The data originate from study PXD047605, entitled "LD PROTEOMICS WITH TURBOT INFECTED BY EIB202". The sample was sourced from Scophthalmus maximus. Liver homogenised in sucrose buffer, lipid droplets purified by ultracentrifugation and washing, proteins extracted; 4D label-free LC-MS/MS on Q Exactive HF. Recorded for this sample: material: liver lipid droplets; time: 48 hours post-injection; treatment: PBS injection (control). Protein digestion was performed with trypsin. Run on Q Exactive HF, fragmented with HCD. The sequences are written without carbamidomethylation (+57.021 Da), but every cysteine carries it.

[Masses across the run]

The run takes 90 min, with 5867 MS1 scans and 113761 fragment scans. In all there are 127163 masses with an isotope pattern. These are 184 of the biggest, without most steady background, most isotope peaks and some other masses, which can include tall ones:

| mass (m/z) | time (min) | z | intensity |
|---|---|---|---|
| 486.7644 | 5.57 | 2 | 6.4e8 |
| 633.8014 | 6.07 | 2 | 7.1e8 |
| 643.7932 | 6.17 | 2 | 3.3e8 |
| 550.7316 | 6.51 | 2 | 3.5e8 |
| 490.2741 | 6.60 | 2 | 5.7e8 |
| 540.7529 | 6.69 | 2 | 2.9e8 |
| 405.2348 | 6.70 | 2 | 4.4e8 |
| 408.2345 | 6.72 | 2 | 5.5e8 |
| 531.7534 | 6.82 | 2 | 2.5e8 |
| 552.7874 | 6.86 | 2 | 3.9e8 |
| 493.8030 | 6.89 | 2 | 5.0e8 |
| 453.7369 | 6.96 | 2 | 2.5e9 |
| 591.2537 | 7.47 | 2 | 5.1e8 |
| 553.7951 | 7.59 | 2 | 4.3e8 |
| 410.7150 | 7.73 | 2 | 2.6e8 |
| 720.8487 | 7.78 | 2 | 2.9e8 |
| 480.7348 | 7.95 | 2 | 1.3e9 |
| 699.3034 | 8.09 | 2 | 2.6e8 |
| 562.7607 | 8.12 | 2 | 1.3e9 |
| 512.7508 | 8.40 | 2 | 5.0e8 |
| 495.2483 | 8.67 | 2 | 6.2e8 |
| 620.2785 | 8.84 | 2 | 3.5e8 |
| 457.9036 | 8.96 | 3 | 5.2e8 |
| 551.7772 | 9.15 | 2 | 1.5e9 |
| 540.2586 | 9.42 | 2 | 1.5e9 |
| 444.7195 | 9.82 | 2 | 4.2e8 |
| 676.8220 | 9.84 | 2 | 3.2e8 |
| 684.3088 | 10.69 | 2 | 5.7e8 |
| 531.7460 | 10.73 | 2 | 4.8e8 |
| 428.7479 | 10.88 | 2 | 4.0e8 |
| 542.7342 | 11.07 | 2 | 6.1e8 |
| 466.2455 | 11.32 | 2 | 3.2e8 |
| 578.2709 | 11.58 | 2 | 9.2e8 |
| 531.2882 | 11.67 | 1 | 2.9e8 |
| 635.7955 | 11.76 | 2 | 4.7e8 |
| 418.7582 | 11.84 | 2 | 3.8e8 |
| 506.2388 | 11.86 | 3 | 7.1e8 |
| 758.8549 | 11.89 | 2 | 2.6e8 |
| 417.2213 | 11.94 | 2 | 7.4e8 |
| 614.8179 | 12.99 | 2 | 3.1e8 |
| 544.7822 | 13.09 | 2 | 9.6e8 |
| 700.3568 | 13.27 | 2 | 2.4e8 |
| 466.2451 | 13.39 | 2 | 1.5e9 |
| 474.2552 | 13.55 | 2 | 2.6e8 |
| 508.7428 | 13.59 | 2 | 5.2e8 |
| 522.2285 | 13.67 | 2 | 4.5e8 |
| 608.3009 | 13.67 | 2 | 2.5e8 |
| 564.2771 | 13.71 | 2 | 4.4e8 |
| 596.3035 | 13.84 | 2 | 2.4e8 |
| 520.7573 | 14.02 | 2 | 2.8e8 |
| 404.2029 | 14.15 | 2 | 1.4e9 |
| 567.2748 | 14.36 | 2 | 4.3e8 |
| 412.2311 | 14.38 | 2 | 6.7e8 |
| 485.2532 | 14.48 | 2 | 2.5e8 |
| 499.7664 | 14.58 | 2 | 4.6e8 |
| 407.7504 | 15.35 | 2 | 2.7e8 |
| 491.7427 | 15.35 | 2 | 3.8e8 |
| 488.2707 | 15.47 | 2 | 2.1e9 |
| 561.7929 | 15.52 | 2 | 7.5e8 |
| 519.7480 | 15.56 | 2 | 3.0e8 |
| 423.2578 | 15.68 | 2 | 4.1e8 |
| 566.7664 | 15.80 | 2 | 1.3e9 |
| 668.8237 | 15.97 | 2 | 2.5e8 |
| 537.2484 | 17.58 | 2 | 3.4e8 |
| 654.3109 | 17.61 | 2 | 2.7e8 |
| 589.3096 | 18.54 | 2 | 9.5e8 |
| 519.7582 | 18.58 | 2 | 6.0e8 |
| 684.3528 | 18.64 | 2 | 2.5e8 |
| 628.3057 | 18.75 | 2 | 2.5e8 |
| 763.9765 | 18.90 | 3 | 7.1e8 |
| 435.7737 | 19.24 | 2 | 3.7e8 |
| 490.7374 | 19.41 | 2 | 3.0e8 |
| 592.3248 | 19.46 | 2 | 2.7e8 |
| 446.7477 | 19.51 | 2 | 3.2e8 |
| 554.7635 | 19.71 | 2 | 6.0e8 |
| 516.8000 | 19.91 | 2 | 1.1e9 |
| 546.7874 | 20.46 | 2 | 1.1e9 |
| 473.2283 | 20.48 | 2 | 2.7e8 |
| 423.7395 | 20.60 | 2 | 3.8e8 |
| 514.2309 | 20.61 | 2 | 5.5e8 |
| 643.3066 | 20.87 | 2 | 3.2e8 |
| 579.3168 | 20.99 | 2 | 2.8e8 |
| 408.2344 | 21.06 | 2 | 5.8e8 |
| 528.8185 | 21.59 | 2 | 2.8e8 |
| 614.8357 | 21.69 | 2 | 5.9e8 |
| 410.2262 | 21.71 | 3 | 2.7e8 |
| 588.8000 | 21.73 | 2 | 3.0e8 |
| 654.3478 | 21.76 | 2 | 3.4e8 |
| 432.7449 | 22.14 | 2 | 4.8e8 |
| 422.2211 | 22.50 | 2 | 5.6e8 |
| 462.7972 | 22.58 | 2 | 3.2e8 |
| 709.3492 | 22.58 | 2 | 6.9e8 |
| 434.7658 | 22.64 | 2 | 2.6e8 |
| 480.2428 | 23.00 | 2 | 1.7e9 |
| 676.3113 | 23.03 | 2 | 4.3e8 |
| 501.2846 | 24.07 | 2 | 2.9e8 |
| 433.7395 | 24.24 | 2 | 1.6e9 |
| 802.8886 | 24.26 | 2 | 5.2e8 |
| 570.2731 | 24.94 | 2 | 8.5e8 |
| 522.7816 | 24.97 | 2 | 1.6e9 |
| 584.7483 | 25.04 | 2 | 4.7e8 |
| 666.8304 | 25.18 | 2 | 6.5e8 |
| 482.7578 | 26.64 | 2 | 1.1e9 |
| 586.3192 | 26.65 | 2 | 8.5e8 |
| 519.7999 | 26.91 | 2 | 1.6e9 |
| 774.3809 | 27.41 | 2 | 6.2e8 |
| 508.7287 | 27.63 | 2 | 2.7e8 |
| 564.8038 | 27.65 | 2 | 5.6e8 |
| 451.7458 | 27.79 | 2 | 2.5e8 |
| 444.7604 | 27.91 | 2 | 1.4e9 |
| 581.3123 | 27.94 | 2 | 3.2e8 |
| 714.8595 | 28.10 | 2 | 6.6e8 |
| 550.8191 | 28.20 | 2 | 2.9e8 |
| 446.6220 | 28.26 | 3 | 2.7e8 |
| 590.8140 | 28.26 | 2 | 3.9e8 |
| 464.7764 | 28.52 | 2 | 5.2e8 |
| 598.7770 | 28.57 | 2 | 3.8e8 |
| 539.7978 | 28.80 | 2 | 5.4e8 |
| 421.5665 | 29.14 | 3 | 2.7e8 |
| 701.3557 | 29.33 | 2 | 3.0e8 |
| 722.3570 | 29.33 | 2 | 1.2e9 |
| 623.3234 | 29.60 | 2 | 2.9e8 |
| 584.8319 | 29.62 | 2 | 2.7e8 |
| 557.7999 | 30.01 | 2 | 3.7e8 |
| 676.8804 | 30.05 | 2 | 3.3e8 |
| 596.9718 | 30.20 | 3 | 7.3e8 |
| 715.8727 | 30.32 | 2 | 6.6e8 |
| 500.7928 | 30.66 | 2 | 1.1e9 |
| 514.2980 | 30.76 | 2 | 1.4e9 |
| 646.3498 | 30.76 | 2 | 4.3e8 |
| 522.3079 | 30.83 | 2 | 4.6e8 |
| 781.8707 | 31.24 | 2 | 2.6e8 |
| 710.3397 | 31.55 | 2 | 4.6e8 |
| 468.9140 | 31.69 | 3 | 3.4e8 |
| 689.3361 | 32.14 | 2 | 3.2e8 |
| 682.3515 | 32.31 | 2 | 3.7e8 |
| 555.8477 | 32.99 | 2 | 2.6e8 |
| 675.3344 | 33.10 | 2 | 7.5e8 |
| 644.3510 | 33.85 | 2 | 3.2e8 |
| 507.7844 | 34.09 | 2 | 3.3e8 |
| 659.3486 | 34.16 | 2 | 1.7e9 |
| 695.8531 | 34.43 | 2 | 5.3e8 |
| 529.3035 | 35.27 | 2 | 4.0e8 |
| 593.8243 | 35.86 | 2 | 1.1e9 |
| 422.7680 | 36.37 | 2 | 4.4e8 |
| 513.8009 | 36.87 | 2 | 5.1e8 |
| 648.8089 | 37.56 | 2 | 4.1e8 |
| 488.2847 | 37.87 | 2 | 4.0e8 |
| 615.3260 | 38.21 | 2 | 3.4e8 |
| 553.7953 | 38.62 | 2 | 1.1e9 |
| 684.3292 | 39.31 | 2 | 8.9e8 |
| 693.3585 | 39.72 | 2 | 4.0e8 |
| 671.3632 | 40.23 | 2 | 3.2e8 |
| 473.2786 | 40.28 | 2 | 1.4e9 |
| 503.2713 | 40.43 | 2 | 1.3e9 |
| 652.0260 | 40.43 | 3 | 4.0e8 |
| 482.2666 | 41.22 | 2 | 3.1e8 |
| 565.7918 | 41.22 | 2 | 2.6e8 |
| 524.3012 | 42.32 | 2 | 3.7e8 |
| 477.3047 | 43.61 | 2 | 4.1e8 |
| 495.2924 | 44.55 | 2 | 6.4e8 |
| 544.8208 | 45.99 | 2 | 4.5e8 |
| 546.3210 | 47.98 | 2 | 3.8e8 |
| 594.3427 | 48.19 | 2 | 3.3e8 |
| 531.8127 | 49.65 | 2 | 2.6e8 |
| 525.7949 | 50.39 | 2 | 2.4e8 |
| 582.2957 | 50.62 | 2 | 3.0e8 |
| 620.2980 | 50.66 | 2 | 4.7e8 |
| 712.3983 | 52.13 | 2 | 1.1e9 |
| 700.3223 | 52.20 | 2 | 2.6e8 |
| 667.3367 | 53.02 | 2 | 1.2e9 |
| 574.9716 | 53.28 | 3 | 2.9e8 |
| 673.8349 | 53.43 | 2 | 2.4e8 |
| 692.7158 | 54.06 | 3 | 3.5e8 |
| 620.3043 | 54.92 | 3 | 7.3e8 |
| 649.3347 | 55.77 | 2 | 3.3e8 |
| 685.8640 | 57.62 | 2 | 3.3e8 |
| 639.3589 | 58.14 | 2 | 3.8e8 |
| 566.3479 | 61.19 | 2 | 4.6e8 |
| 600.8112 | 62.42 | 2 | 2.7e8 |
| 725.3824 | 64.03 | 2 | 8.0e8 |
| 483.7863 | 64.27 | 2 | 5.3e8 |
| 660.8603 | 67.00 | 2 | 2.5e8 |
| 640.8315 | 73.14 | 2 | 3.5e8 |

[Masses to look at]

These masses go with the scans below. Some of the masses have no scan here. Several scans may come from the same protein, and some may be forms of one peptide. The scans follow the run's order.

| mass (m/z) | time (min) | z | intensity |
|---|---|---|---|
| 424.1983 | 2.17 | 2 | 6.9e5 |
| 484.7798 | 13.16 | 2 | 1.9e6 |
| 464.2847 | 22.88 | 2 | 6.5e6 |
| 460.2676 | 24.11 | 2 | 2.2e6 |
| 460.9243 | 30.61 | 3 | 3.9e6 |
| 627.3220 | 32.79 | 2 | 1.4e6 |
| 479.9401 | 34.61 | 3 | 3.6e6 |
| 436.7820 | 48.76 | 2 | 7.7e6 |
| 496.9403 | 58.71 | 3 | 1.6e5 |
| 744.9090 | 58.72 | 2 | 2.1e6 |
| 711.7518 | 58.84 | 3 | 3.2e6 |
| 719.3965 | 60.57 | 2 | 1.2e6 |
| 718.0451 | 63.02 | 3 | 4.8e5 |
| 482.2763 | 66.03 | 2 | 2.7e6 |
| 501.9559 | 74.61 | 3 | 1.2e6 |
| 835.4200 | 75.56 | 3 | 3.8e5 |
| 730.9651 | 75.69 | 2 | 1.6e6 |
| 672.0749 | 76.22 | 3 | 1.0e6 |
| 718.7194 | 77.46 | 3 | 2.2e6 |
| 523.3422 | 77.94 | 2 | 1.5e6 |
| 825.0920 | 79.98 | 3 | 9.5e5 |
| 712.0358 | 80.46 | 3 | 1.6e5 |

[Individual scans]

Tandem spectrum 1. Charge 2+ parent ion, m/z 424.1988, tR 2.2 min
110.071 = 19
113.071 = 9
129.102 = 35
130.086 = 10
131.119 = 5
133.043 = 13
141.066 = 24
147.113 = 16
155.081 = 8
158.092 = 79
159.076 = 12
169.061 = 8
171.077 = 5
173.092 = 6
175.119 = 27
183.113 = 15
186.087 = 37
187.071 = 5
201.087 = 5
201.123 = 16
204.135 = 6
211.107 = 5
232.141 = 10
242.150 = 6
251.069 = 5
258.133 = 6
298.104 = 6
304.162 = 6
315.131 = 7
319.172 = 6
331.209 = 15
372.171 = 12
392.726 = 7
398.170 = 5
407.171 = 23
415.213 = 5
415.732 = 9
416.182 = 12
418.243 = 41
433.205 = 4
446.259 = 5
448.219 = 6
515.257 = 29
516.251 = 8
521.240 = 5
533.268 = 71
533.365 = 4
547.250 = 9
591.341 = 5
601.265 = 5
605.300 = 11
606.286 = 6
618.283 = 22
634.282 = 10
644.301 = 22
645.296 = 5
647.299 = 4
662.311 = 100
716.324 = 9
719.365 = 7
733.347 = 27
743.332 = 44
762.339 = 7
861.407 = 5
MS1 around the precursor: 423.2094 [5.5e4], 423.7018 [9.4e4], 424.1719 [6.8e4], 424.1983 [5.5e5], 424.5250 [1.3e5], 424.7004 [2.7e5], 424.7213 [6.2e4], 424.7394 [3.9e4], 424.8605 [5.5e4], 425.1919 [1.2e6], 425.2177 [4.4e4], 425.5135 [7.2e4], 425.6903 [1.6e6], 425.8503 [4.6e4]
Sequence: NAEDSGVR
Est. probability: 99%
Protein: Putative translational activator GCN1 (SMAX5B_009537, A0A2U9BTD6)
Matched peaks: 175.119 [y1] | 331.209 [y3] | 418.243 [y4] | 533.268 [y5] | 662.311 [y6] | 733.347 [y7] | 186.087 [b2] | 315.131 [b3] | 515.257 [y5-H2O] | 258.133 [y5-H2O++] | 644.301 [y6-H2O] | 716.324 [y7-NH3] | 169.061 [b2-NH3] | 298.104 [b3-NH3] | 158.092 [a2] | 173.092 [int(AE-CO)] | 201.087 [int(AE)]

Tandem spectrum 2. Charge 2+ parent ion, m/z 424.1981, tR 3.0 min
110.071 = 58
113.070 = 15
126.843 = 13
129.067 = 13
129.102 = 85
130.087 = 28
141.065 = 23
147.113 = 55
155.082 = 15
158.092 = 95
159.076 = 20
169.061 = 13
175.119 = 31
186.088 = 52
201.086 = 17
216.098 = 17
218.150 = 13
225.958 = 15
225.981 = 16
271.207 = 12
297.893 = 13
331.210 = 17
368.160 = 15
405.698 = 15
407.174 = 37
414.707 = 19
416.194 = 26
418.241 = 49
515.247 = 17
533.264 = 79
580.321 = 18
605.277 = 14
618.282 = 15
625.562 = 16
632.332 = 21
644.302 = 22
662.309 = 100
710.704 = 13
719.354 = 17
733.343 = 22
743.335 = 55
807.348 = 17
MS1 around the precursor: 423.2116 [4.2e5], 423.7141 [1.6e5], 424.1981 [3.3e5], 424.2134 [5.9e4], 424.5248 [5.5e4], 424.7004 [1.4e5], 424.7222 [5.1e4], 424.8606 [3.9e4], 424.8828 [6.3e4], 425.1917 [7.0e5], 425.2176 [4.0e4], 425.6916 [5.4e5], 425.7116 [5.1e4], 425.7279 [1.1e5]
The same precursor as scan 1. The peaks in common include scan 1's b2, y1, y3, y4, y5, y6 and y7.
Sequence: NAEDSGVR
Est. probability: 99%
Protein: Putative translational activator GCN1 (SMAX5B_009537, A0A2U9BTD6)
Matched peaks: 175.119 [y1] | 331.210 [y3] | 418.241 [y4] | 533.264 [y5] | 662.309 [y6] | 733.343 [y7] | 186.088 [b2] | 644.302 [y6-H2O] | 169.061 [b2-NH3] | 158.092 [a2] | 201.086 [int(AE)]

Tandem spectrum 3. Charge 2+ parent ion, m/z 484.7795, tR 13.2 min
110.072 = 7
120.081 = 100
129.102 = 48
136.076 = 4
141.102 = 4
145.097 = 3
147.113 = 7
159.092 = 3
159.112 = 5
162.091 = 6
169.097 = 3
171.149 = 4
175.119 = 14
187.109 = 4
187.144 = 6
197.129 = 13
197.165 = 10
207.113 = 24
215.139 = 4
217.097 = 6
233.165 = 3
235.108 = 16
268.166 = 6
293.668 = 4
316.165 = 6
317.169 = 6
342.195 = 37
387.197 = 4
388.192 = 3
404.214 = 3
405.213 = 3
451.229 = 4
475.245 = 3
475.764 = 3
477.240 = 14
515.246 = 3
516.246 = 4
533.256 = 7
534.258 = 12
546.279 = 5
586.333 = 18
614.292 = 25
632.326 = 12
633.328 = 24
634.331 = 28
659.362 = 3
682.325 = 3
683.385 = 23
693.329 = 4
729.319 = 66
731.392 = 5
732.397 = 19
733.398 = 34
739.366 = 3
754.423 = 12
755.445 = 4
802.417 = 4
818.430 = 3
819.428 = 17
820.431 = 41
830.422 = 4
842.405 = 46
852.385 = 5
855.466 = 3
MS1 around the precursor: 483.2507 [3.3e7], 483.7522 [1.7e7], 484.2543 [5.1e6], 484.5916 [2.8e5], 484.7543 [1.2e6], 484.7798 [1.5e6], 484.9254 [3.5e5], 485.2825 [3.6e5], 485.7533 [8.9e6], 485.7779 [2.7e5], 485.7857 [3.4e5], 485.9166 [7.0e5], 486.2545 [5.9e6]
Sequence: LTAPPVNTR
Est. probability: 85%
Protein: Putative translational activator GCN1 (SMAX5B_009537, A0A2U9BTD6)
Matched peaks: 175.119 [y1] | 586.333 [y5] | 293.668 [y5++] | 683.385 [y6] | 342.195 [y6++] | 754.423 [y7] | 855.466 [y8] | 215.139 [b2] | 197.129 [b2-H2O] | 268.166 [b3-H2O] | 187.144 [a2]
Further peaks fit a co-eluting peptide: FSVVEQEK/2 at m/z 483.25, with 147.113 [y1] | 235.108 [b2] | 404.214 [y3] | 533.256 [y4] | 632.326 [y5] | 731.392 [y6] | 818.430 [y7]

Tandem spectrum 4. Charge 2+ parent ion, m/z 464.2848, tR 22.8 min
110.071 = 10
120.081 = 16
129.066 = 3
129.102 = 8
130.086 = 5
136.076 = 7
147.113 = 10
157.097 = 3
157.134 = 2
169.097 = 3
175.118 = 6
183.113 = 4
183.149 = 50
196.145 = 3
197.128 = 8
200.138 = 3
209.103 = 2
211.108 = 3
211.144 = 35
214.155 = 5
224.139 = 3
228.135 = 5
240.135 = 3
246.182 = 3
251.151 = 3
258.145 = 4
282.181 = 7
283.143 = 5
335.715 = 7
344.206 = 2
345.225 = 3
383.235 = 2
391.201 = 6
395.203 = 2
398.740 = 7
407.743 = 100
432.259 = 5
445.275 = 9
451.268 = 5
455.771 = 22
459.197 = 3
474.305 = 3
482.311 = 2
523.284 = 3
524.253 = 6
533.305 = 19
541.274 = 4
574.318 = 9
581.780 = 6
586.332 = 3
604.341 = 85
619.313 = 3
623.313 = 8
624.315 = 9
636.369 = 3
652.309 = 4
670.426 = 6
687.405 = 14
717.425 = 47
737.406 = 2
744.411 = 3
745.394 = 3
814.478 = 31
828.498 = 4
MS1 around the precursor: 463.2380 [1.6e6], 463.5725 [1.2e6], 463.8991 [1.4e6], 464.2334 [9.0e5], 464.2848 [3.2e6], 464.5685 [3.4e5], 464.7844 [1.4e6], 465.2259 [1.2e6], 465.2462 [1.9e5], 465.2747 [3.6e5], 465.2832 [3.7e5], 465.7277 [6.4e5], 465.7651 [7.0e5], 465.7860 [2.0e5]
Sequence: IPIATSGIR
Est. probability: 99%
Protein: Putative translational activator GCN1 (SMAX5B_009537, A0A2U9BTD6)
Matched peaks: 175.118 [y1] | 345.225 [y3] | 432.259 [y4] | 533.305 [y5] | 604.341 [y6] | 717.425 [y7] | 814.478 [y8] | 407.743 [y8++] | 211.144 [b2] | 586.332 [y6-H2O] | 398.740 [y8-H2O++] | 183.149 [a2] | 455.771 [precursor-NH3++] | 282.181 [int(PIA)]
Further peaks fit a co-eluting peptide: VSAPVVISR/2 at m/z 464.28, with 258.145 [b3] | 474.305 [y4] | 670.426 [y6] | 828.498 [y8]

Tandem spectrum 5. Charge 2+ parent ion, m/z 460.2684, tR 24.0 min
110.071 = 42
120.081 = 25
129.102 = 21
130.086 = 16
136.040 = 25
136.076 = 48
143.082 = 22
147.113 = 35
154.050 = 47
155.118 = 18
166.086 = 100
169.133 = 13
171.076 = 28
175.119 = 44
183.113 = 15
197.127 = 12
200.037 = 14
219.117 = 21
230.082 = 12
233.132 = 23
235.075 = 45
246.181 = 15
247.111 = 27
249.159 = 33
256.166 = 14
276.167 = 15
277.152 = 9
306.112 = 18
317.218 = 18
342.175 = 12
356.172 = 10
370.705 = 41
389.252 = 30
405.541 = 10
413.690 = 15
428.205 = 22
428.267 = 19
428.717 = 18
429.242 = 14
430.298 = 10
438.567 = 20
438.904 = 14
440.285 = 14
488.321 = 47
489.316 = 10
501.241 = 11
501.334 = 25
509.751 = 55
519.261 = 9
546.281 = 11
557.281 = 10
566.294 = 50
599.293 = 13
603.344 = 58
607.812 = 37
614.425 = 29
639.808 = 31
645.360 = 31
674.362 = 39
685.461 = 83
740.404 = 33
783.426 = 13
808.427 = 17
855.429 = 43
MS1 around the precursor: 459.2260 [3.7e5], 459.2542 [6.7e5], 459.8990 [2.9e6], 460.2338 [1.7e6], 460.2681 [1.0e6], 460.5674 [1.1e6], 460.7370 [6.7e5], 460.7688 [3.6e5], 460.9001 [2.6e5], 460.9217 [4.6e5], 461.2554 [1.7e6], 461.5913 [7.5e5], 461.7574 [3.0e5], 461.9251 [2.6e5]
Sequence: SM[+15.9949]ALAIAVK
Est. probability: 99%
Protein: Putative translational activator GCN1 (SMAX5B_009537, A0A2U9BTD6)
Matched peaks: 147.113 [y1] | 246.181 [y2] | 317.218 [y3] | 430.298 [y4] | 501.334 [y5] | 614.425 [y6] | 685.461 [y7] | 235.075 [b2] | 306.112 [b3] | 129.102 [y1-H2O] | 130.086 [y1-NH3] | 171.076 [b2-CH4SO] | 428.267 [precursor-CH4SO++]
Further peaks fit a co-eluting peptide: VM[+15.9949]LYDHDVLTR/3 at m/z 459.90, with 175.119 [y1] | 247.111 [b2] | 276.167 [y2] | 389.252 [y3] | 488.321 [y4] | 603.344 [y5] | 740.404 [y6] | 855.429 [y7]

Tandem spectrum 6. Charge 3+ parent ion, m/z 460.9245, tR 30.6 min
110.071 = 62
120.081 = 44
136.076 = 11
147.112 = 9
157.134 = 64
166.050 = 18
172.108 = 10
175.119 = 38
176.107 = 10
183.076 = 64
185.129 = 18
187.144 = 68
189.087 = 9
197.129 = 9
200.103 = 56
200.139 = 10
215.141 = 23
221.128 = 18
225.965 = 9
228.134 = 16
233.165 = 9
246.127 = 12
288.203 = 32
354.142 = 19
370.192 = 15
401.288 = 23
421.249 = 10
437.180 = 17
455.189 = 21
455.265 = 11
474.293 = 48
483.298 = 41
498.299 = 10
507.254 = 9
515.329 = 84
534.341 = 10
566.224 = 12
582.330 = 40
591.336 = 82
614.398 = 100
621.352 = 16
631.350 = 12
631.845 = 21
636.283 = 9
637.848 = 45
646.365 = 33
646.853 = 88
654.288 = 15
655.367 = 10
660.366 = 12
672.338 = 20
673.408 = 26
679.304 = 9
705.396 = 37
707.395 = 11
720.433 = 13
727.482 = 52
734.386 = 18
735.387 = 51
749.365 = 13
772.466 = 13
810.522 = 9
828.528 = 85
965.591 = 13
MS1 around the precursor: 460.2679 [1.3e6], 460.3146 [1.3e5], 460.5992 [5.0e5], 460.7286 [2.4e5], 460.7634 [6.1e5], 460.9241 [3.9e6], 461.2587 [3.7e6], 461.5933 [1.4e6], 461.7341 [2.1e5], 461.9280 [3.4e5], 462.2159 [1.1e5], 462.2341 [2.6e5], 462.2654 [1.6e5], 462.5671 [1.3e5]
Sequence: AQSEHTIVNLLR
Est. probability: 99%
Protein: Putative translational activator GCN1 (SMAX5B_009537, A0A2U9BTD6)
Matched peaks: 175.119 [y1] | 288.203 [y2] | 401.288 [y3] | 515.329 [y4] | 614.398 [y5] | 727.482 [y6] | 828.528 [y7] | 965.591 [y8] | 483.298 [y8++] | 591.336 [y10++] | 655.367 [y11++] | 200.103 [b2] | 654.288 [b6] | 498.299 [y4-NH3] | 810.522 [y7-H2O] | 474.293 [y8-H2O++] | 582.330 [y10-H2O++] | 646.365 [y11-H2O++] | 646.853 [y11-NH3++] | 183.076 [b2-NH3] | 749.365 [b7-H2O] | 172.108 [a2] | 187.144 [int(TI-CO)] | 197.129 [int(TI-H2O)] | 200.139 [int(NL-CO)] | 215.141 [int(TI)] | 228.134 [int(NL)] | 354.142 [int(SEH)] | 455.189 [int(SEHT)] | 110.071 [imm. H]

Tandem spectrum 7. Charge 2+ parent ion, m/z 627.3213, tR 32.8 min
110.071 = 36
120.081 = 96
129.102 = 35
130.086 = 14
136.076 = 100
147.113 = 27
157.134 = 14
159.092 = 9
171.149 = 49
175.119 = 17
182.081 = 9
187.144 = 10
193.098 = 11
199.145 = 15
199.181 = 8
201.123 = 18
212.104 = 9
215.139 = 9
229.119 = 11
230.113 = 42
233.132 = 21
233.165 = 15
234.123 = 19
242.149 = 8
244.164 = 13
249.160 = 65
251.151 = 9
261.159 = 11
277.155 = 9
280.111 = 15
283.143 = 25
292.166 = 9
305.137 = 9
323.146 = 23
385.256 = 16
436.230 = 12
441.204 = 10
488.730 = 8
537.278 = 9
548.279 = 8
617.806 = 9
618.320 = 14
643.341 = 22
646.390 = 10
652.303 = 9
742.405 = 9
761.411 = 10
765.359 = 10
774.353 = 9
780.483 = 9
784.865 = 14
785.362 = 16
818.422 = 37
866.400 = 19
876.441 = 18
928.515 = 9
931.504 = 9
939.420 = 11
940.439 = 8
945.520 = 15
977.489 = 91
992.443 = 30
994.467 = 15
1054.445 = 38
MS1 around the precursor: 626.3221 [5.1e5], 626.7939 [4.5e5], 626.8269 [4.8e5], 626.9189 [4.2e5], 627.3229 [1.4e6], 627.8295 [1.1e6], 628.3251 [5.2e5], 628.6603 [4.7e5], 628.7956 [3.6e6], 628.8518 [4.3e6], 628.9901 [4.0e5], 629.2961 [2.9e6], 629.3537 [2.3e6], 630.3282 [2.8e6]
Sequence: GQHLPGFCLPK
Est. probability: 90%
Protein: Putative translational activator GCN1 (SMAX5B_009537, A0A2U9BTD6)
Matched peaks: 147.113 [y1] | 244.164 [y2] | 818.422 [y7] | 931.504 [y8] | 323.146 [b3] | 436.230 [b4] | 129.102 [y1-H2O] | 130.086 [y1-NH3] | 305.137 [b3-H2O] | 618.320 [precursor-H2O++] | 110.071 [imm. H] | 120.081 [imm. F]

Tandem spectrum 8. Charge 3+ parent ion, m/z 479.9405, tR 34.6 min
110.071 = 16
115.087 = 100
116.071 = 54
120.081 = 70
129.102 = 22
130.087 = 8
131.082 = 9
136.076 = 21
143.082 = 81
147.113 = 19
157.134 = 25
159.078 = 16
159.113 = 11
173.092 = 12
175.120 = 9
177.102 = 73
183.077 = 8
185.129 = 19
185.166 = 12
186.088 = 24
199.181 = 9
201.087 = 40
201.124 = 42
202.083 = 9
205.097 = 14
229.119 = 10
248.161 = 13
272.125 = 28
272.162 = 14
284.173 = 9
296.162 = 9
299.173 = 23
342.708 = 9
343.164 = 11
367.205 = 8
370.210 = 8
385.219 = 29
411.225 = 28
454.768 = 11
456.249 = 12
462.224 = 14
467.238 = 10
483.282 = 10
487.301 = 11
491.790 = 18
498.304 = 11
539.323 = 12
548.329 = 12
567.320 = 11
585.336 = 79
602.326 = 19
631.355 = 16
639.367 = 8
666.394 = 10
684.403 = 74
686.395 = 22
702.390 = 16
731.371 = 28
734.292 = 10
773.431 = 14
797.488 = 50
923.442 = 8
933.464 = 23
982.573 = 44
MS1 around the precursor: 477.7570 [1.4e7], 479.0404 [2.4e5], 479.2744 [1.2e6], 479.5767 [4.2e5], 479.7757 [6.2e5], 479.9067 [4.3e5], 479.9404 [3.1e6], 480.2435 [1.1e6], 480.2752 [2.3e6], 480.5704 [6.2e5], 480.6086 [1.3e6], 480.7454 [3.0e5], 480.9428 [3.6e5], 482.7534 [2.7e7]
Sequence: AAEALGQLVSIHTK
Est. probability: 99%
Protein: Putative translational activator GCN1 (SMAX5B_009537, A0A2U9BTD6)
Matched peaks: 147.113 [y1] | 248.161 [y2] | 385.219 [y3] | 498.304 [y4] | 585.336 [y5] | 684.403 [y6] | 342.708 [y6++] | 797.488 [y7] | 982.573 [y9] | 491.790 [y9++] | 548.329 [y10++] | 143.082 [b2] | 272.125 [b3] | 343.164 [b4] | 456.249 [b5] | 129.102 [y1-H2O] | 130.087 [y1-NH3] | 116.071 [y2-NH3++] | 367.205 [y3-H2O] | 567.320 [y5-H2O] | 666.394 [y6-H2O] | 454.768 [y8-NH3++] | 483.282 [y9-NH3++] | 539.323 [y10-H2O++] | 639.367 [y12-H2O++] | 115.087 [a2] | 157.134 [int(AL-CO)] | 173.092 [int(AE-CO)] | 183.077 [int(AE-H2O)] | 185.129 [int(AL)] | 186.088 [int(GQ)] | 201.087 [int(AE)] | 201.124 [int(SI)] | 299.173 [int(LGQ)] | 370.210 [int(ALGQ)] | 110.071 [imm. H]
Further peaks fit a co-eluting peptide: GFNSVCAASIFHK/3 at m/z 479.90, with 205.097 [b2] | 284.173 [y2] | 631.355 [y5] | 702.390 [y6] | 773.431 [y7] | 933.464 [y8]

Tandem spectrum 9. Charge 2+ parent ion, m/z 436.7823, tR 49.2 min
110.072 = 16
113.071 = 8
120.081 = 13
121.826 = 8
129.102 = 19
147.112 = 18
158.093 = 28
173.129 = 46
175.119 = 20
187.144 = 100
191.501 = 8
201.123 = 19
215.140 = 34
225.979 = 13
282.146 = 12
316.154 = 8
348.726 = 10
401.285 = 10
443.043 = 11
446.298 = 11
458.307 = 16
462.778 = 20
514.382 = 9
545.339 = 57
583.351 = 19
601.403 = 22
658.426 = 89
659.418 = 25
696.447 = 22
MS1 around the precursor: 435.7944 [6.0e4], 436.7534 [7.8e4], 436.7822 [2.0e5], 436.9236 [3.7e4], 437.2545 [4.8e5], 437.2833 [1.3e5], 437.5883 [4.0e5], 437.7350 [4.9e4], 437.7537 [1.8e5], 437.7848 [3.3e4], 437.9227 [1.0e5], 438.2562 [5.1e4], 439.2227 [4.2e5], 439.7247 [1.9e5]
Sequence: TLLSGLIR
Est. probability: 90%
Protein: Putative translational activator GCN1 (SMAX5B_009537, A0A2U9BTD6)
Matched peaks: 175.119 [y1] | 401.285 [y3] | 458.307 [y4] | 545.339 [y5] | 658.426 [y6] | 215.140 [b2] | 158.093 [y1-NH3] | 187.144 [a2] | 173.129 [int(LS-CO)] | 201.123 [int(LS)]

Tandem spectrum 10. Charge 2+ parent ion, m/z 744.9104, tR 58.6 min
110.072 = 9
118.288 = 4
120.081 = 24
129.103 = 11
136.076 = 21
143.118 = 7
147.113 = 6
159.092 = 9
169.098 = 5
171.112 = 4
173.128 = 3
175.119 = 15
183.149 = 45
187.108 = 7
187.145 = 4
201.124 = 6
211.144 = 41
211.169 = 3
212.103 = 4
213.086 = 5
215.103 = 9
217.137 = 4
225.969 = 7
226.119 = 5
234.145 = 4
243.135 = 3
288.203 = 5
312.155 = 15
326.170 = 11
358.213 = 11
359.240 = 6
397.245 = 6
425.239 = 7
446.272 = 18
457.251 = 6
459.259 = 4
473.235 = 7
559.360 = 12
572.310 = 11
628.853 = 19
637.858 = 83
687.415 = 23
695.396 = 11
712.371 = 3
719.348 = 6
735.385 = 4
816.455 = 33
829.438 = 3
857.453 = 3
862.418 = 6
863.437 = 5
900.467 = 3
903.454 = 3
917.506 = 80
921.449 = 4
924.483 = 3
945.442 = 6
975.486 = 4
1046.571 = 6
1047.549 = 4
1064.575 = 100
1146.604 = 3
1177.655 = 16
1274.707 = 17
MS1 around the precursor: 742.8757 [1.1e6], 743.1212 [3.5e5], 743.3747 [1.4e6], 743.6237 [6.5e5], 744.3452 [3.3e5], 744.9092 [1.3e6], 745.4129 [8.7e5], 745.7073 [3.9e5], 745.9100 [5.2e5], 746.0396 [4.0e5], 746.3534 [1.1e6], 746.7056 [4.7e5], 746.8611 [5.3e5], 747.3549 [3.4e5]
Sequence: VDPLFTEQLSAIR
Est. probability: 99%
Protein: Putative translational activator GCN1 (SMAX5B_009537, A0A2U9BTD6)
Matched peaks: 175.119 [y1] | 288.203 [y2] | 359.240 [y3] | 446.272 [y4] | 559.360 [y5] | 687.415 [y6] | 816.455 [y7] | 917.506 [y8] | 459.259 [y8++] | 1064.575 [y9] | 1177.655 [y10] | 1274.707 [y11] | 637.858 [y11++] | 215.103 [b2] | 312.155 [b3] | 425.239 [b4] | 572.310 [b5] | 1046.571 [y9-H2O] | 1047.549 [y9-NH3] | 628.853 [y11-H2O++] | 187.108 [a2] | 397.245 [a4] | 173.128 [int(LS-CO)] | 183.149 [int(PL-CO)] | 201.124 [int(LS)] | 211.144 [int(PL)] | 213.086 [int(DP)] | 326.170 [int(DPL)] | 358.213 [int(PLF)] | 120.081 [imm. F]

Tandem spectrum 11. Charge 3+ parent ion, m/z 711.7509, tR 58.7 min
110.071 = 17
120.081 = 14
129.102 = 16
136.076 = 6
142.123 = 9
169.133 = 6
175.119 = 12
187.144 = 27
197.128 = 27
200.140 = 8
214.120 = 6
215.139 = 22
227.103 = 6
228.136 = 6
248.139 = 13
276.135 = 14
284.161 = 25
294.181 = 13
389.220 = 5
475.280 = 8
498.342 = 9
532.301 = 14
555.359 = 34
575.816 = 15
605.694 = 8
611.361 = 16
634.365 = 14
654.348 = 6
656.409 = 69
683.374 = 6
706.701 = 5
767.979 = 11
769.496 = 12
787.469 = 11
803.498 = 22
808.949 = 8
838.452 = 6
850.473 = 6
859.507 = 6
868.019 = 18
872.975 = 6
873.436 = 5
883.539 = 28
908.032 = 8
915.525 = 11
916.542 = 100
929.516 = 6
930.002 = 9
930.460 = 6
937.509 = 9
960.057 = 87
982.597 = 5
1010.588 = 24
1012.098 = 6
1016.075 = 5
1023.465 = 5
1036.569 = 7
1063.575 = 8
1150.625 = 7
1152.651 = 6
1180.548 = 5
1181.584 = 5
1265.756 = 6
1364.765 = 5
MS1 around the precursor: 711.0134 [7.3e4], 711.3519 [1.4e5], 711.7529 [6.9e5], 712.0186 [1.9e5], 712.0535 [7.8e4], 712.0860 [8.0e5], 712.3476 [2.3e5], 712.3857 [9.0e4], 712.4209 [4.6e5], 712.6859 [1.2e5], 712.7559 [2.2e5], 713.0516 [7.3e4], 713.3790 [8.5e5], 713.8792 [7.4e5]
Sequence: LTSPEALRPSVVNITGPLIR
Est. probability: 99%
Protein: Putative translational activator GCN1 (SMAX5B_009537, A0A2U9BTD6)
Matched peaks: 175.119 [y1] | 498.342 [y4] | 555.359 [y5] | 656.409 [y6] | 769.496 [y7] | 883.539 [y8] | 982.597 [y9] | 1265.756 [y12] | 767.979 [y14++] | 803.498 [y15++] | 868.019 [y16++] | 916.542 [y17++] | 611.361 [y17+++] | 960.057 [y18++] | 1010.588 [y19++] | 215.139 [b2] | 1364.765 [b13] | 859.507 [y16-NH3++] | 908.032 [y17-NH3++] | 197.128 [b2-H2O] | 284.161 [b3-H2O] | 850.473 [b8-H2O] | 187.144 [a2] | 200.140 [int(NI-CO)] | 214.120 [int(VN)] | 227.103 [int(PE)] | 228.136 [int(NI)]

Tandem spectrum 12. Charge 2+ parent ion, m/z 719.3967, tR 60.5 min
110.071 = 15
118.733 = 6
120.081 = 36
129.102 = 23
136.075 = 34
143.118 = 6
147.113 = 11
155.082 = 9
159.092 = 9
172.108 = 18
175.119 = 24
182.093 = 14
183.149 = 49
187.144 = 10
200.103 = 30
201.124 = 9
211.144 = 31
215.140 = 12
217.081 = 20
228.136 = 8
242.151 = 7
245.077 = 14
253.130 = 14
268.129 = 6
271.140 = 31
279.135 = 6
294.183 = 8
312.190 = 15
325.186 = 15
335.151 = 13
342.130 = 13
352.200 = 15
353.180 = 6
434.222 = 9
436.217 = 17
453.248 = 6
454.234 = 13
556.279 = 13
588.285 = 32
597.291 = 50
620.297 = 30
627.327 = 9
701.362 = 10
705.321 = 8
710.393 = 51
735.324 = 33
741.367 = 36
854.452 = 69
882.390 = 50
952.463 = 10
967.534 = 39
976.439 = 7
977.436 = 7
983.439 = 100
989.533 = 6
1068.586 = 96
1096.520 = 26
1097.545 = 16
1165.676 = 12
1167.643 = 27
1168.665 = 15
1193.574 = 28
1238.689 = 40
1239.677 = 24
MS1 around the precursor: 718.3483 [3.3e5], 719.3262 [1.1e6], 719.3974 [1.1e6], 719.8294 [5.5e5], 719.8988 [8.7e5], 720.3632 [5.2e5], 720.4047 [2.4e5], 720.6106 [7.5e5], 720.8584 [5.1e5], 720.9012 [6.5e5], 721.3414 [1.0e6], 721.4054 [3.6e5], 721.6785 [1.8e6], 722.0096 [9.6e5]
Sequence: QAAVTILNAYFAR
Est. probability: 99%
Protein: Putative translational activator GCN1 (SMAX5B_009537, A0A2U9BTD6)
Matched peaks: 175.119 [y1] | 627.327 [y5] | 741.367 [y6] | 854.452 [y7] | 967.534 [y8] | 1068.586 [y9] | 1167.643 [y10] | 1238.689 [y11] | 200.103 [b2] | 271.140 [b3] | 182.093 [b2-H2O] | 253.130 [b3-H2O] | 352.200 [b4-H2O] | 353.180 [b4-NH3] | 453.248 [b5-H2O] | 454.234 [b5-NH3] | 172.108 [a2] | 710.393 [precursor-H2O++] | 187.144 [int(TI-CO)] | 201.124 [int(VT)] | 215.140 [int(TI)] | 228.136 [int(LN)] | 242.151 [int(AAV)] | 120.081 [imm. F] | 136.075 [imm. Y]
Further peaks fit a co-eluting peptide: DEPLTFDWVCR/2 at m/z 719.33, with 245.077 [b2] | 335.151 [y2] | 342.130 [b3] | 620.297 [y4] | 735.324 [y5] | 882.390 [y6] | 983.439 [y7] | 1096.520 [y8] | 1193.574 [y9]

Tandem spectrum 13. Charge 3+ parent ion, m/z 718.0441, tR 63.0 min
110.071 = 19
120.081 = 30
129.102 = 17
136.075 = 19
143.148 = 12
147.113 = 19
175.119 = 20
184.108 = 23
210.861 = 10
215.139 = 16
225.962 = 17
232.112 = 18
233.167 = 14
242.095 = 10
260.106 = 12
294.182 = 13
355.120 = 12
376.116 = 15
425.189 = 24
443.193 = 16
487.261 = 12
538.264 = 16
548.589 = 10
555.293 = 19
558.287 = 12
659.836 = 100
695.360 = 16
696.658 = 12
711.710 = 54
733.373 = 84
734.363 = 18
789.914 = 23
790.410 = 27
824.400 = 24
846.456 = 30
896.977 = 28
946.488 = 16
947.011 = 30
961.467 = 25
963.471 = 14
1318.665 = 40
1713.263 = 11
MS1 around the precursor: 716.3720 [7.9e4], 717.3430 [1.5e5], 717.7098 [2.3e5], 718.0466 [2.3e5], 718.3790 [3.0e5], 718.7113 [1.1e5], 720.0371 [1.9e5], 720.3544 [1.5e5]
Sequence: QMVTLLFPLFHEHASPQR via the M+1 peak
Est. probability: 99%
Protein: E3 ubiquitin-protein ligase RNF170 (rnf170, A0A2U9CH81)
Matched peaks: 175.119 [y1] | 487.261 [y4] | 695.360 [y6] | 824.400 [y7] | 961.467 [y8] | 1318.665 [y11] | 659.836 [y11++] | 733.373 [y12++] | 789.914 [y13++] | 846.456 [y14++] | 896.977 [y15++] | 260.106 [b2] | 242.095 [b2-H2O] | 443.193 [b4-NH3] | 555.293 [b5-H2O] | 232.112 [a2] | 711.710 [precursor-H2O+++] | 215.139 [int(TL)] | 110.071 [imm. H] | 120.081 [imm. F] | 790.410 [y13++ M+1]

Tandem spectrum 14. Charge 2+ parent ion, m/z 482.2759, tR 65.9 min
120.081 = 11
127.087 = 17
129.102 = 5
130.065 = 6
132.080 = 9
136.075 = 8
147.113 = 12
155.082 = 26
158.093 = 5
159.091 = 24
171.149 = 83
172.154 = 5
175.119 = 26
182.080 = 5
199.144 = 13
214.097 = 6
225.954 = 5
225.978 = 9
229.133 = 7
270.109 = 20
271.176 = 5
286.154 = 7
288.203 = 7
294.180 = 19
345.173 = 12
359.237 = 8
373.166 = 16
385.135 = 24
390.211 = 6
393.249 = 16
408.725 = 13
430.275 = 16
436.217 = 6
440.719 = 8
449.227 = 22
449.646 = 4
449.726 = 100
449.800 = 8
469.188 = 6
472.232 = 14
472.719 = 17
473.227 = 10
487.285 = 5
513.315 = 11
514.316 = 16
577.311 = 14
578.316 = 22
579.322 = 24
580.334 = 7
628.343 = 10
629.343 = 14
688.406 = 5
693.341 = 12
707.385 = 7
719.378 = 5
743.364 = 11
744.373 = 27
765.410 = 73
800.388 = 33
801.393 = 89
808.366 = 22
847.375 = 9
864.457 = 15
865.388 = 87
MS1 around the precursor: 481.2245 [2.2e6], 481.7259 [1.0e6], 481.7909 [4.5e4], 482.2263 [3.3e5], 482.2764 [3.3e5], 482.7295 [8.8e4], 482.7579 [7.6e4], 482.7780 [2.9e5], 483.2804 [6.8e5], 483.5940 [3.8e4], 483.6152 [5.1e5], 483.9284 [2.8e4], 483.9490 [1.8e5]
Sequence: VVWWVFK
Est. probability: 99%
Protein: Putative translational activator GCN1 (SMAX5B_009537, A0A2U9BTD6)
Matched peaks: 147.113 [y1] | 294.180 [y2] | 393.249 [y3] | 579.322 [y4] | 765.410 [y5] | 199.144 [b2] | 129.102 [y1-H2O] | 171.149 [a2] | 472.232 [int(VWW)] | 120.081 [imm. F] | 159.091 [imm. W] | 172.154 [a2 M+1]

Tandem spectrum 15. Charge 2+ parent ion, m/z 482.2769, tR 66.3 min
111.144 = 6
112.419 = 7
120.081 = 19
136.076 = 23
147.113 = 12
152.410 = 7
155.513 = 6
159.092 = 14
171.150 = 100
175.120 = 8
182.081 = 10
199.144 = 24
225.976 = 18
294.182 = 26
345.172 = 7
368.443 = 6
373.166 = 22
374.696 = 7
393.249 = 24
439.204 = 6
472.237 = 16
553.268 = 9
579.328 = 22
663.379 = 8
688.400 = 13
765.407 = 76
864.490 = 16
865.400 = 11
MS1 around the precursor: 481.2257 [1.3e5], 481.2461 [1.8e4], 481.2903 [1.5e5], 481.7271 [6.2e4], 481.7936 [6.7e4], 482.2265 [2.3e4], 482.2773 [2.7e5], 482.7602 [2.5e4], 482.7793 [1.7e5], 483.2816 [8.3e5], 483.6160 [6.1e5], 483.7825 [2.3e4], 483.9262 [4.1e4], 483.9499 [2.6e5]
The same precursor as scan 14 and at about the same time. The peaks in common include scan 14's b2, y1, y2, y3, y4 and y5.
Sequence: VVWWVFK
Est. probability: 99%
Protein: Putative translational activator GCN1 (SMAX5B_009537, A0A2U9BTD6)
Matched peaks: 147.113 [y1] | 294.182 [y2] | 393.249 [y3] | 579.328 [y4] | 765.407 [y5] | 199.144 [b2] | 374.696 [y5-NH3++] | 171.150 [a2] | 345.172 [int(WW-CO)] | 373.166 [int(WW)] | 472.237 [int(VWW)] | 120.081 [imm. F] | 159.092 [imm. W]

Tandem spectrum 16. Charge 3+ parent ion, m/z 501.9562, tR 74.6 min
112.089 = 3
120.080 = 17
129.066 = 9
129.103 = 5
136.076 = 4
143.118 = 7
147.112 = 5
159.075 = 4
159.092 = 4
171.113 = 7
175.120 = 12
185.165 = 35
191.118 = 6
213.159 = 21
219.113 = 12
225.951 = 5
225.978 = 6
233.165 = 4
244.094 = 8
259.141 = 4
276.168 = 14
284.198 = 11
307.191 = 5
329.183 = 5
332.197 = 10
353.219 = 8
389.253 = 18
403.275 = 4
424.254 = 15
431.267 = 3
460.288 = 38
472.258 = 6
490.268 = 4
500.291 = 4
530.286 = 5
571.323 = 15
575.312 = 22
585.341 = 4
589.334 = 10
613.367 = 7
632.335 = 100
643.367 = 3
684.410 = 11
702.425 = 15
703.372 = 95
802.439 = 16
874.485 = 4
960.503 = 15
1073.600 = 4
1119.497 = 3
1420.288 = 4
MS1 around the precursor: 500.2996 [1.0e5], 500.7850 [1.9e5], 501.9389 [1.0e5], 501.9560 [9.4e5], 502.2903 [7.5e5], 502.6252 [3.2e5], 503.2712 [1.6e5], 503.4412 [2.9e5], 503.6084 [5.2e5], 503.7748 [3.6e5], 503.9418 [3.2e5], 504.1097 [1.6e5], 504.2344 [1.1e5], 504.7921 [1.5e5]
Sequence: VLAFLSAVAGDALTR
Est. probability: 99%
Protein: Putative translational activator GCN1 (SMAX5B_009537, A0A2U9BTD6)
Matched peaks: 175.120 [y1] | 276.168 [y2] | 389.253 [y3] | 460.288 [y4] | 575.312 [y5] | 632.335 [y6] | 703.372 [y7] | 802.439 [y8] | 960.503 [y10] | 1073.600 [y11] | 213.159 [b2] | 284.198 [b3] | 431.267 [b4] | 702.425 [b7] | 259.141 [y2-NH3] | 613.367 [b6-H2O] | 684.410 [b7-H2O] | 185.165 [a2] | 129.066 [int(AG)] | 143.118 [int(AV-CO)] | 159.075 [int(SA)] | 171.113 [int(AV)] | 191.118 [int(AF-CO)] | 219.113 [int(AF)] | 244.094 [int(AGD)] | 329.183 [int(SAVA)] | 332.197 [int(LAF)] | 120.080 [imm. F]

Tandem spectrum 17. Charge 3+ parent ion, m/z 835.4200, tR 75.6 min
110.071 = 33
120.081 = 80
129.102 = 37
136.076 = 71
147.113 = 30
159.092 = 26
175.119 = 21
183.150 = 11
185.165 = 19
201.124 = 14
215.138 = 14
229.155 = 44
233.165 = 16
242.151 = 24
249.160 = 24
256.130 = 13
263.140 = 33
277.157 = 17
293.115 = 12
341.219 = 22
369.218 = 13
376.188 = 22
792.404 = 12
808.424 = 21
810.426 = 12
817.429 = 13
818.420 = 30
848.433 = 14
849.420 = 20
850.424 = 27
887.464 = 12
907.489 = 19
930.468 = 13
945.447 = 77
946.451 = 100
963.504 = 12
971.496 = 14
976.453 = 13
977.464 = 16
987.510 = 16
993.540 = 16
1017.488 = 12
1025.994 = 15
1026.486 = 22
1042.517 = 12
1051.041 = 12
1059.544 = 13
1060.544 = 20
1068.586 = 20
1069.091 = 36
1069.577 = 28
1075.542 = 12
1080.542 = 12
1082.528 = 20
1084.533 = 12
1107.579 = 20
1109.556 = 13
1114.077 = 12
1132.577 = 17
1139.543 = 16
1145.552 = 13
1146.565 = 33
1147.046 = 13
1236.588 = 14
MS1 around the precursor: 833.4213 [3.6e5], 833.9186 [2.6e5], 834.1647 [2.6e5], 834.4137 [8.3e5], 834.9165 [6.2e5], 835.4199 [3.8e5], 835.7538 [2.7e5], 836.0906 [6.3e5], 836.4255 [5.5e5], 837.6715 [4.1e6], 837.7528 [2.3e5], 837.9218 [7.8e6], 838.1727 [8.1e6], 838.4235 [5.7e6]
Sequence: unknown

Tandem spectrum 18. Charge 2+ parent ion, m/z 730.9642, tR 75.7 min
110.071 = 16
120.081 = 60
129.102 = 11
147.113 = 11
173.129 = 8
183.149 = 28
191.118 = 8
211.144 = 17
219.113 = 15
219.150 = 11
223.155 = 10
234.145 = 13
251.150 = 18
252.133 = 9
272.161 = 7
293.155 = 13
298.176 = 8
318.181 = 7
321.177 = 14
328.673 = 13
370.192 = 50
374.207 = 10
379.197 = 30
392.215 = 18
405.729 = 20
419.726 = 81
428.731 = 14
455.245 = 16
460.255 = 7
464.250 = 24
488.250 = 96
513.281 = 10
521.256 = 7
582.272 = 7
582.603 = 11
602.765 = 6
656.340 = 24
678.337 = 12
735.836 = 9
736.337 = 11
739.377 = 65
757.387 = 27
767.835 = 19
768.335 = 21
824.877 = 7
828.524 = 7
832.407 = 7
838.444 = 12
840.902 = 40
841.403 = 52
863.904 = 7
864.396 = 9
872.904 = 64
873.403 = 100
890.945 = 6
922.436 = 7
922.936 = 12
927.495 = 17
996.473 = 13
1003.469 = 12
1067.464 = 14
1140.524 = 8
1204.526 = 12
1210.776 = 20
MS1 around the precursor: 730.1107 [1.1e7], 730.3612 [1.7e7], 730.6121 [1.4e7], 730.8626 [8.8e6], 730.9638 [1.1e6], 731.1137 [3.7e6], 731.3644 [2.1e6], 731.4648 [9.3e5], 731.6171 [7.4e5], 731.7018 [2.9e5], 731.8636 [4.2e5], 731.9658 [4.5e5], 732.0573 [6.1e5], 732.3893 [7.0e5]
Sequence: HLGVILPALLSSLK
Est. probability: 60%
Protein: Putative translational activator GCN1 (SMAX5B_009537, A0A2U9BTD6), if the peptide is right
Matched peaks: 147.113 [y1] | 828.524 [y8] | 1210.776 [y12] | 251.150 [b2] | 129.102 [y1-H2O] | 223.155 [a2] | 110.071 [imm. H]

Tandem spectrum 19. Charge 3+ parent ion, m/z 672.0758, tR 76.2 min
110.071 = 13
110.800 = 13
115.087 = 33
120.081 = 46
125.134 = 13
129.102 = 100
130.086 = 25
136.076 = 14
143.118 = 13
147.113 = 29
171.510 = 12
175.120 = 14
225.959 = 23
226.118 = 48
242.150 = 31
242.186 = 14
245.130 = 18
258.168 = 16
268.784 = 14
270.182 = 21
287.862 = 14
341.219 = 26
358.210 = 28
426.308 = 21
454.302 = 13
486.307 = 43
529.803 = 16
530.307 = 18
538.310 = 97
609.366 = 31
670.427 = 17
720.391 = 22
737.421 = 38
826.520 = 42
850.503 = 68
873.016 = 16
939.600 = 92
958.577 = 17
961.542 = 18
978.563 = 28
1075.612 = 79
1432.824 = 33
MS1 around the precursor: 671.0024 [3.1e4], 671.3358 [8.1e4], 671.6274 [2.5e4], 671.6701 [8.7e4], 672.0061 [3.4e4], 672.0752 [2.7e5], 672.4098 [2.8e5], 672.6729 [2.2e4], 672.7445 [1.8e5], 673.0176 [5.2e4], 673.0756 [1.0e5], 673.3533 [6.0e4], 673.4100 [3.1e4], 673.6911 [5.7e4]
Sequence: VGIALKPFLPQLQTTFLK
Est. probability: 99%
Protein: Putative translational activator GCN1 (SMAX5B_009537, A0A2U9BTD6)
Matched peaks: 147.113 [y1] | 609.366 [y5] | 737.421 [y6] | 850.503 [y7] | 978.563 [y8] | 1075.612 [y9] | 538.310 [y9++] | 1432.824 [y12] | 873.016 [y15++] | 270.182 [b3] | 341.219 [b4] | 454.302 [b5] | 826.520 [b8] | 939.600 [b9] | 130.086 [y1-NH3] | 720.391 [y6-NH3] | 961.542 [y8-NH3] | 529.803 [y9-NH3++] | 129.102 [a2] | 242.186 [a3] | 426.308 [a5] | 226.118 [int(PQ)] | 242.150 [int(QL)] | 245.130 [int(PF)] | 358.210 [int(PFL)] | 486.307 [int(LKPF)] | 120.081 [imm. F] | 530.307 [y9-NH3++ M+1]

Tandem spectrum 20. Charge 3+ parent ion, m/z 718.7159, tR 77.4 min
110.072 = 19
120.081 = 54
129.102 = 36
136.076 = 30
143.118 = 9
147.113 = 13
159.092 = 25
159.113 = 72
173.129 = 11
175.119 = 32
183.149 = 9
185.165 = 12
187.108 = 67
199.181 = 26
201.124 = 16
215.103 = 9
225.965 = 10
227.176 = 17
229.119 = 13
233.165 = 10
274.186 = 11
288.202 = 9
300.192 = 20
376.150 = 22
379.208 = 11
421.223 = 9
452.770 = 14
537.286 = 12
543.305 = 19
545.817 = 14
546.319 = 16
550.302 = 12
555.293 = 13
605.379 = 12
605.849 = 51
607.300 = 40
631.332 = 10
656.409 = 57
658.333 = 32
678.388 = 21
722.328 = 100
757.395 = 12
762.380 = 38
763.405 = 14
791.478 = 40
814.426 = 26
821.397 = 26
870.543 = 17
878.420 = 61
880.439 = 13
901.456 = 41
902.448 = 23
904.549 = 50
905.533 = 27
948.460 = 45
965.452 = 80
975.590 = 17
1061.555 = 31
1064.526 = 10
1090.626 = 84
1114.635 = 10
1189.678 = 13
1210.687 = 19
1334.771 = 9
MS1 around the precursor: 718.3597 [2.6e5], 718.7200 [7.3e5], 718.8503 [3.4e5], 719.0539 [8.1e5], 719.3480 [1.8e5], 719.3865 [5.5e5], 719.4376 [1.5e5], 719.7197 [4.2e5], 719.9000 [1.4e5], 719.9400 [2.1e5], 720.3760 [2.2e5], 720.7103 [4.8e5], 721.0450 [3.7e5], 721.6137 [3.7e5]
Sequence: SVLLQHILADVSGVDWM[+15.9949]VR
Est. probability: 99%
Protein: Putative translational activator GCN1 (SMAX5B_009537, A0A2U9BTD6)
Matched peaks: 175.119 [y1] | 274.186 [y2] | 421.223 [y3] | 607.300 [y4] | 722.328 [y5] | 821.397 [y6] | 878.420 [y7] | 965.452 [y8] | 1064.526 [y9] | 187.108 [b2] | 300.192 [b3] | 678.388 [b6] | 791.478 [b7] | 975.590 [b9] | 1090.626 [b10] | 545.817 [b10++] | 543.305 [y4-CH4SO] | 658.333 [y5-CH4SO] | 757.395 [y6-CH4SO] | 814.426 [y7-CH4SO] | 901.456 [y8-CH4SO] | 159.113 [a2] | 199.181 [int(LL-CO)] | 215.103 [int(DV)] | 227.176 [int(LL)] | 379.208 [int(LQH)] | 110.072 [imm. H] | 159.092 [imm. W] | 546.319 [b10++ M+1]

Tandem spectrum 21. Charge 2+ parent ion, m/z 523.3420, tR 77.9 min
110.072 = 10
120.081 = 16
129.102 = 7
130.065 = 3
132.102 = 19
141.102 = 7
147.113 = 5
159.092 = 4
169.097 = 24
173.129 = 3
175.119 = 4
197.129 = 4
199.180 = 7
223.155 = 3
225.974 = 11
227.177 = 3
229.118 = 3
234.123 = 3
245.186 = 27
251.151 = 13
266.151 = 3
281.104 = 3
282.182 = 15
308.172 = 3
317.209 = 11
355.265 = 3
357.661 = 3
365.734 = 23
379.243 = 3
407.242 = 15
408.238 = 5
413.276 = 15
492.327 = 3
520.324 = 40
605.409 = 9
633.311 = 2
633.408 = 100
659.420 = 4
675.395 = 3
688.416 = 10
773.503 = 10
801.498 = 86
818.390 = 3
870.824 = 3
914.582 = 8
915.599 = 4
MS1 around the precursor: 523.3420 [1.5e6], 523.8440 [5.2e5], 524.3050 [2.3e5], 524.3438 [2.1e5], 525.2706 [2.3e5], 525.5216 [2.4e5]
Sequence: HLGVILPALL
Est. probability: 99%
Protein: Putative translational activator GCN1 (SMAX5B_009537, A0A2U9BTD6)
Matched peaks: 132.102 [y1] | 245.186 [y2] | 413.276 [y4] | 251.151 [b2] | 308.172 [b3] | 407.242 [b4] | 520.324 [b5] | 633.408 [b6] | 317.209 [b6++] | 365.734 [b7++] | 801.498 [b8] | 914.582 [b9] | 227.177 [y2-H2O] | 223.155 [a2] | 379.243 [a4] | 492.327 [a5] | 605.409 [a6] | 773.503 [a8] | 141.102 [int(PA-CO)] | 169.097 [int(PA)] | 282.182 [int(LPA)] | 110.072 [imm. H]

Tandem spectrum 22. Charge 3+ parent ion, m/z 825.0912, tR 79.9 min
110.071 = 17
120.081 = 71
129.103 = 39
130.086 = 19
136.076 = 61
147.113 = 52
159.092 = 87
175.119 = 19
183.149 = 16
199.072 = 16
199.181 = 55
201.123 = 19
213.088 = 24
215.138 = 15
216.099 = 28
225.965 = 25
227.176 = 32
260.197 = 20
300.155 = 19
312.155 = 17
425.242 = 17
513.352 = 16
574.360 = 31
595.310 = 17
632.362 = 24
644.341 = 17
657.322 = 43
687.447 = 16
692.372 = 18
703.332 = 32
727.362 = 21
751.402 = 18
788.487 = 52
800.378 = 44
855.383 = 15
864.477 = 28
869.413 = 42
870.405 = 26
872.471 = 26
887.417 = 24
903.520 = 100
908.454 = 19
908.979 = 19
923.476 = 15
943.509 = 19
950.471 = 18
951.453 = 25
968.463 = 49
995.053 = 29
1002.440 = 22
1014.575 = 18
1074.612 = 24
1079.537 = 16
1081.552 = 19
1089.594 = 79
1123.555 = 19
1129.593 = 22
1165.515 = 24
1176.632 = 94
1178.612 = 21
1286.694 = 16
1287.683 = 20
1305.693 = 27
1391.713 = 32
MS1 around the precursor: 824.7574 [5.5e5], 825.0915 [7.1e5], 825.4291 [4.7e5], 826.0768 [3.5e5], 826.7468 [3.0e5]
Sequence: LLNDSNPDVLSQSWDTINSIIK via the M+1 peak
Est. probability: 99%
Protein: Putative translational activator GCN1 (SMAX5B_009537, A0A2U9BTD6)
Matched peaks: 147.113 [y1] | 260.197 [y2] | 574.360 [y5] | 687.447 [y6] | 788.487 [y7] | 903.520 [y8] | 1089.594 [y9] | 1176.632 [y10] | 1391.713 [y12] | 1123.555 [y20++] | 227.176 [b2] | 657.322 [b6] | 869.413 [b8] | 968.463 [b9] | 1081.552 [b10] | 129.103 [y1-H2O] | 130.086 [y1-NH3] | 1286.694 [y11-H2O] | 1287.683 [y11-NH3] | 644.341 [y11-NH3++] | 950.471 [b9-H2O] | 951.453 [b9-NH3] | 199.181 [a2] | 201.123 [int(LS)] | 213.088 [int(PD)] | 215.138 [int(TI)] | 216.099 [int(SQ)] | 312.155 [int(PDV)] | 425.242 [int(PDVL)] | 159.092 [imm. W]

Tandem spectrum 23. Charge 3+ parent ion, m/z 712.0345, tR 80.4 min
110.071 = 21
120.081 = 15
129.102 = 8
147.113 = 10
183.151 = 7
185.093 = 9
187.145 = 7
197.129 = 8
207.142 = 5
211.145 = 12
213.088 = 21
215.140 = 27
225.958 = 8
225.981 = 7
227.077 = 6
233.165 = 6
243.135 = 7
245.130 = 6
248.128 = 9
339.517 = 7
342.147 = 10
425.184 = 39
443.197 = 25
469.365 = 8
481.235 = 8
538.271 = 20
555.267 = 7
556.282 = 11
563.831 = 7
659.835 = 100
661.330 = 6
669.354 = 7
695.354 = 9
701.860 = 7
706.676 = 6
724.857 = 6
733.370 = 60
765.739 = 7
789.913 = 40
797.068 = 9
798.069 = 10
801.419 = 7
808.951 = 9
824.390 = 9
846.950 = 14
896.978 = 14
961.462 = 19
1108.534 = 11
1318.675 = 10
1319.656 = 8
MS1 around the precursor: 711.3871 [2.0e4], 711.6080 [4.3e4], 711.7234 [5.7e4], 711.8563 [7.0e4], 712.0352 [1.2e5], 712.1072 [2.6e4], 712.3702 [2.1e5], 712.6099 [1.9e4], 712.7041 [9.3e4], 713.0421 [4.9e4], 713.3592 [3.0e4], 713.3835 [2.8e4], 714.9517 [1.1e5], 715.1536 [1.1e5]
Sequence: [-17.0265]-QMVTLLFPLFHEHASPQR
Est. probability: 99%
Protein: E3 ubiquitin-protein ligase RNF170 (rnf170, A0A2U9CH81)
Matched peaks: 695.354 [y6] | 824.390 [y7] | 961.462 [y8] | 481.235 [y8++] | 1108.534 [y9] | 1318.675 [y11] | 659.835 [y11++] | 733.370 [y12++] | 789.913 [y13++] | 896.978 [y15++] | 342.147 [b3] | 443.197 [b4] | 556.282 [b5] | 669.354 [b6] | 724.857 [y12-NH3++] | 425.184 [b4-H2O] | 538.271 [b5-H2O] | 183.151 [int(PL-CO)] | 185.093 [int(SP)] | 187.145 [int(TL-CO)] | 197.129 [int(TL-H2O)] | 211.145 [int(PL)] | 215.140 [int(TL)] | 245.130 [int(FP)] | 110.071 [imm. H] | 120.081 [imm. F]

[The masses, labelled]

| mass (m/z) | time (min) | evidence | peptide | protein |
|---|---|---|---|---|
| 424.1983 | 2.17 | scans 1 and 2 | NAEDSGVR | Putative translational activator GCN1 (A0A2U9BTD6) |
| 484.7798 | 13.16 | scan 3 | LTAPPVNTR | Putative translational activator GCN1 (A0A2U9BTD6) |
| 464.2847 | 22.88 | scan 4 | IPIATSGIR | Putative translational activator GCN1 (A0A2U9BTD6) |
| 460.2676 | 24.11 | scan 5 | SM[+15.9949]ALAIAVK | Putative translational activator GCN1 (A0A2U9BTD6) |
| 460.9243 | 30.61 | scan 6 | AQSEHTIVNLLR | Putative translational activator GCN1 (A0A2U9BTD6) |
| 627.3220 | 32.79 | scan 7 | GQHLPGFCLPK | Putative translational activator GCN1 (A0A2U9BTD6) |
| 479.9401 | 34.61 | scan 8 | AAEALGQLVSIHTK | Putative translational activator GCN1 (A0A2U9BTD6) |
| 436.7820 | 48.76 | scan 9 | TLLSGLIR | Putative translational activator GCN1 (A0A2U9BTD6) |
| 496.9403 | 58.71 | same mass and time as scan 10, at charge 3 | VDPLFTEQLSAIR | Putative translational activator GCN1 (A0A2U9BTD6) |
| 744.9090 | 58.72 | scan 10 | VDPLFTEQLSAIR | Putative translational activator GCN1 (A0A2U9BTD6) |
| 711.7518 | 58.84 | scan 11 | LTSPEALRPSVVNITGPLIR | Putative translational activator GCN1 (A0A2U9BTD6) |
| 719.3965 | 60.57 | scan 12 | QAAVTILNAYFAR | Putative translational activator GCN1 (A0A2U9BTD6) |
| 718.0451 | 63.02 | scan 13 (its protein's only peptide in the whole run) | QMVTLLFPLFHEHASPQR via the M+1 peak | rnf170 (rests on one peptide) |
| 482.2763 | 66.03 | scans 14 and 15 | VVWWVFK | Putative translational activator GCN1 (A0A2U9BTD6) |
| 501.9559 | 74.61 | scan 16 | VLAFLSAVAGDALTR | Putative translational activator GCN1 (A0A2U9BTD6) |
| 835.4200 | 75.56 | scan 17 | not assigned | - |
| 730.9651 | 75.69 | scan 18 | HLGVILPALLSSLK (uncertain) | Putative translational activator GCN1 (A0A2U9BTD6), if the peptide is right |
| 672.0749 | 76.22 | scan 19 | VGIALKPFLPQLQTTFLK | Putative translational activator GCN1 (A0A2U9BTD6) |
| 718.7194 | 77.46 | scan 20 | SVLLQHILADVSGVDWM[+15.9949]VR | Putative translational activator GCN1 (A0A2U9BTD6) |
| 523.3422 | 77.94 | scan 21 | HLGVILPALL | Putative translational activator GCN1 (A0A2U9BTD6) |
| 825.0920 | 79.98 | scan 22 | LLNDSNPDVLSQSWDTINSIIK via the M+1 peak | Putative translational activator GCN1 (A0A2U9BTD6) |
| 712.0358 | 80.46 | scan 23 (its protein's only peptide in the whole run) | [-17.0265]-QMVTLLFPLFHEHASPQR | rnf170 (rests on one peptide) |

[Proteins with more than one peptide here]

- Scans 1, 2, 3, 4, 5, 6, 7, 8, 9, 10, 11, 12, 14, 15, 16, 19, 20, 21 and 22: 17 peptides of Putative translational activator GCN1 (SMAX5B_009537, A0A2U9BTD6). These scans cover residues 2082-2115, 2167-2179, 2190-2219, 2246-2256, 2291-2310, 2335-2352, 2365-2399, 2462-2480, 2484-2492, 2520-2528, 2572-2578 and 2610-2621 of its 2671 residues. Scan 18 may belong here too.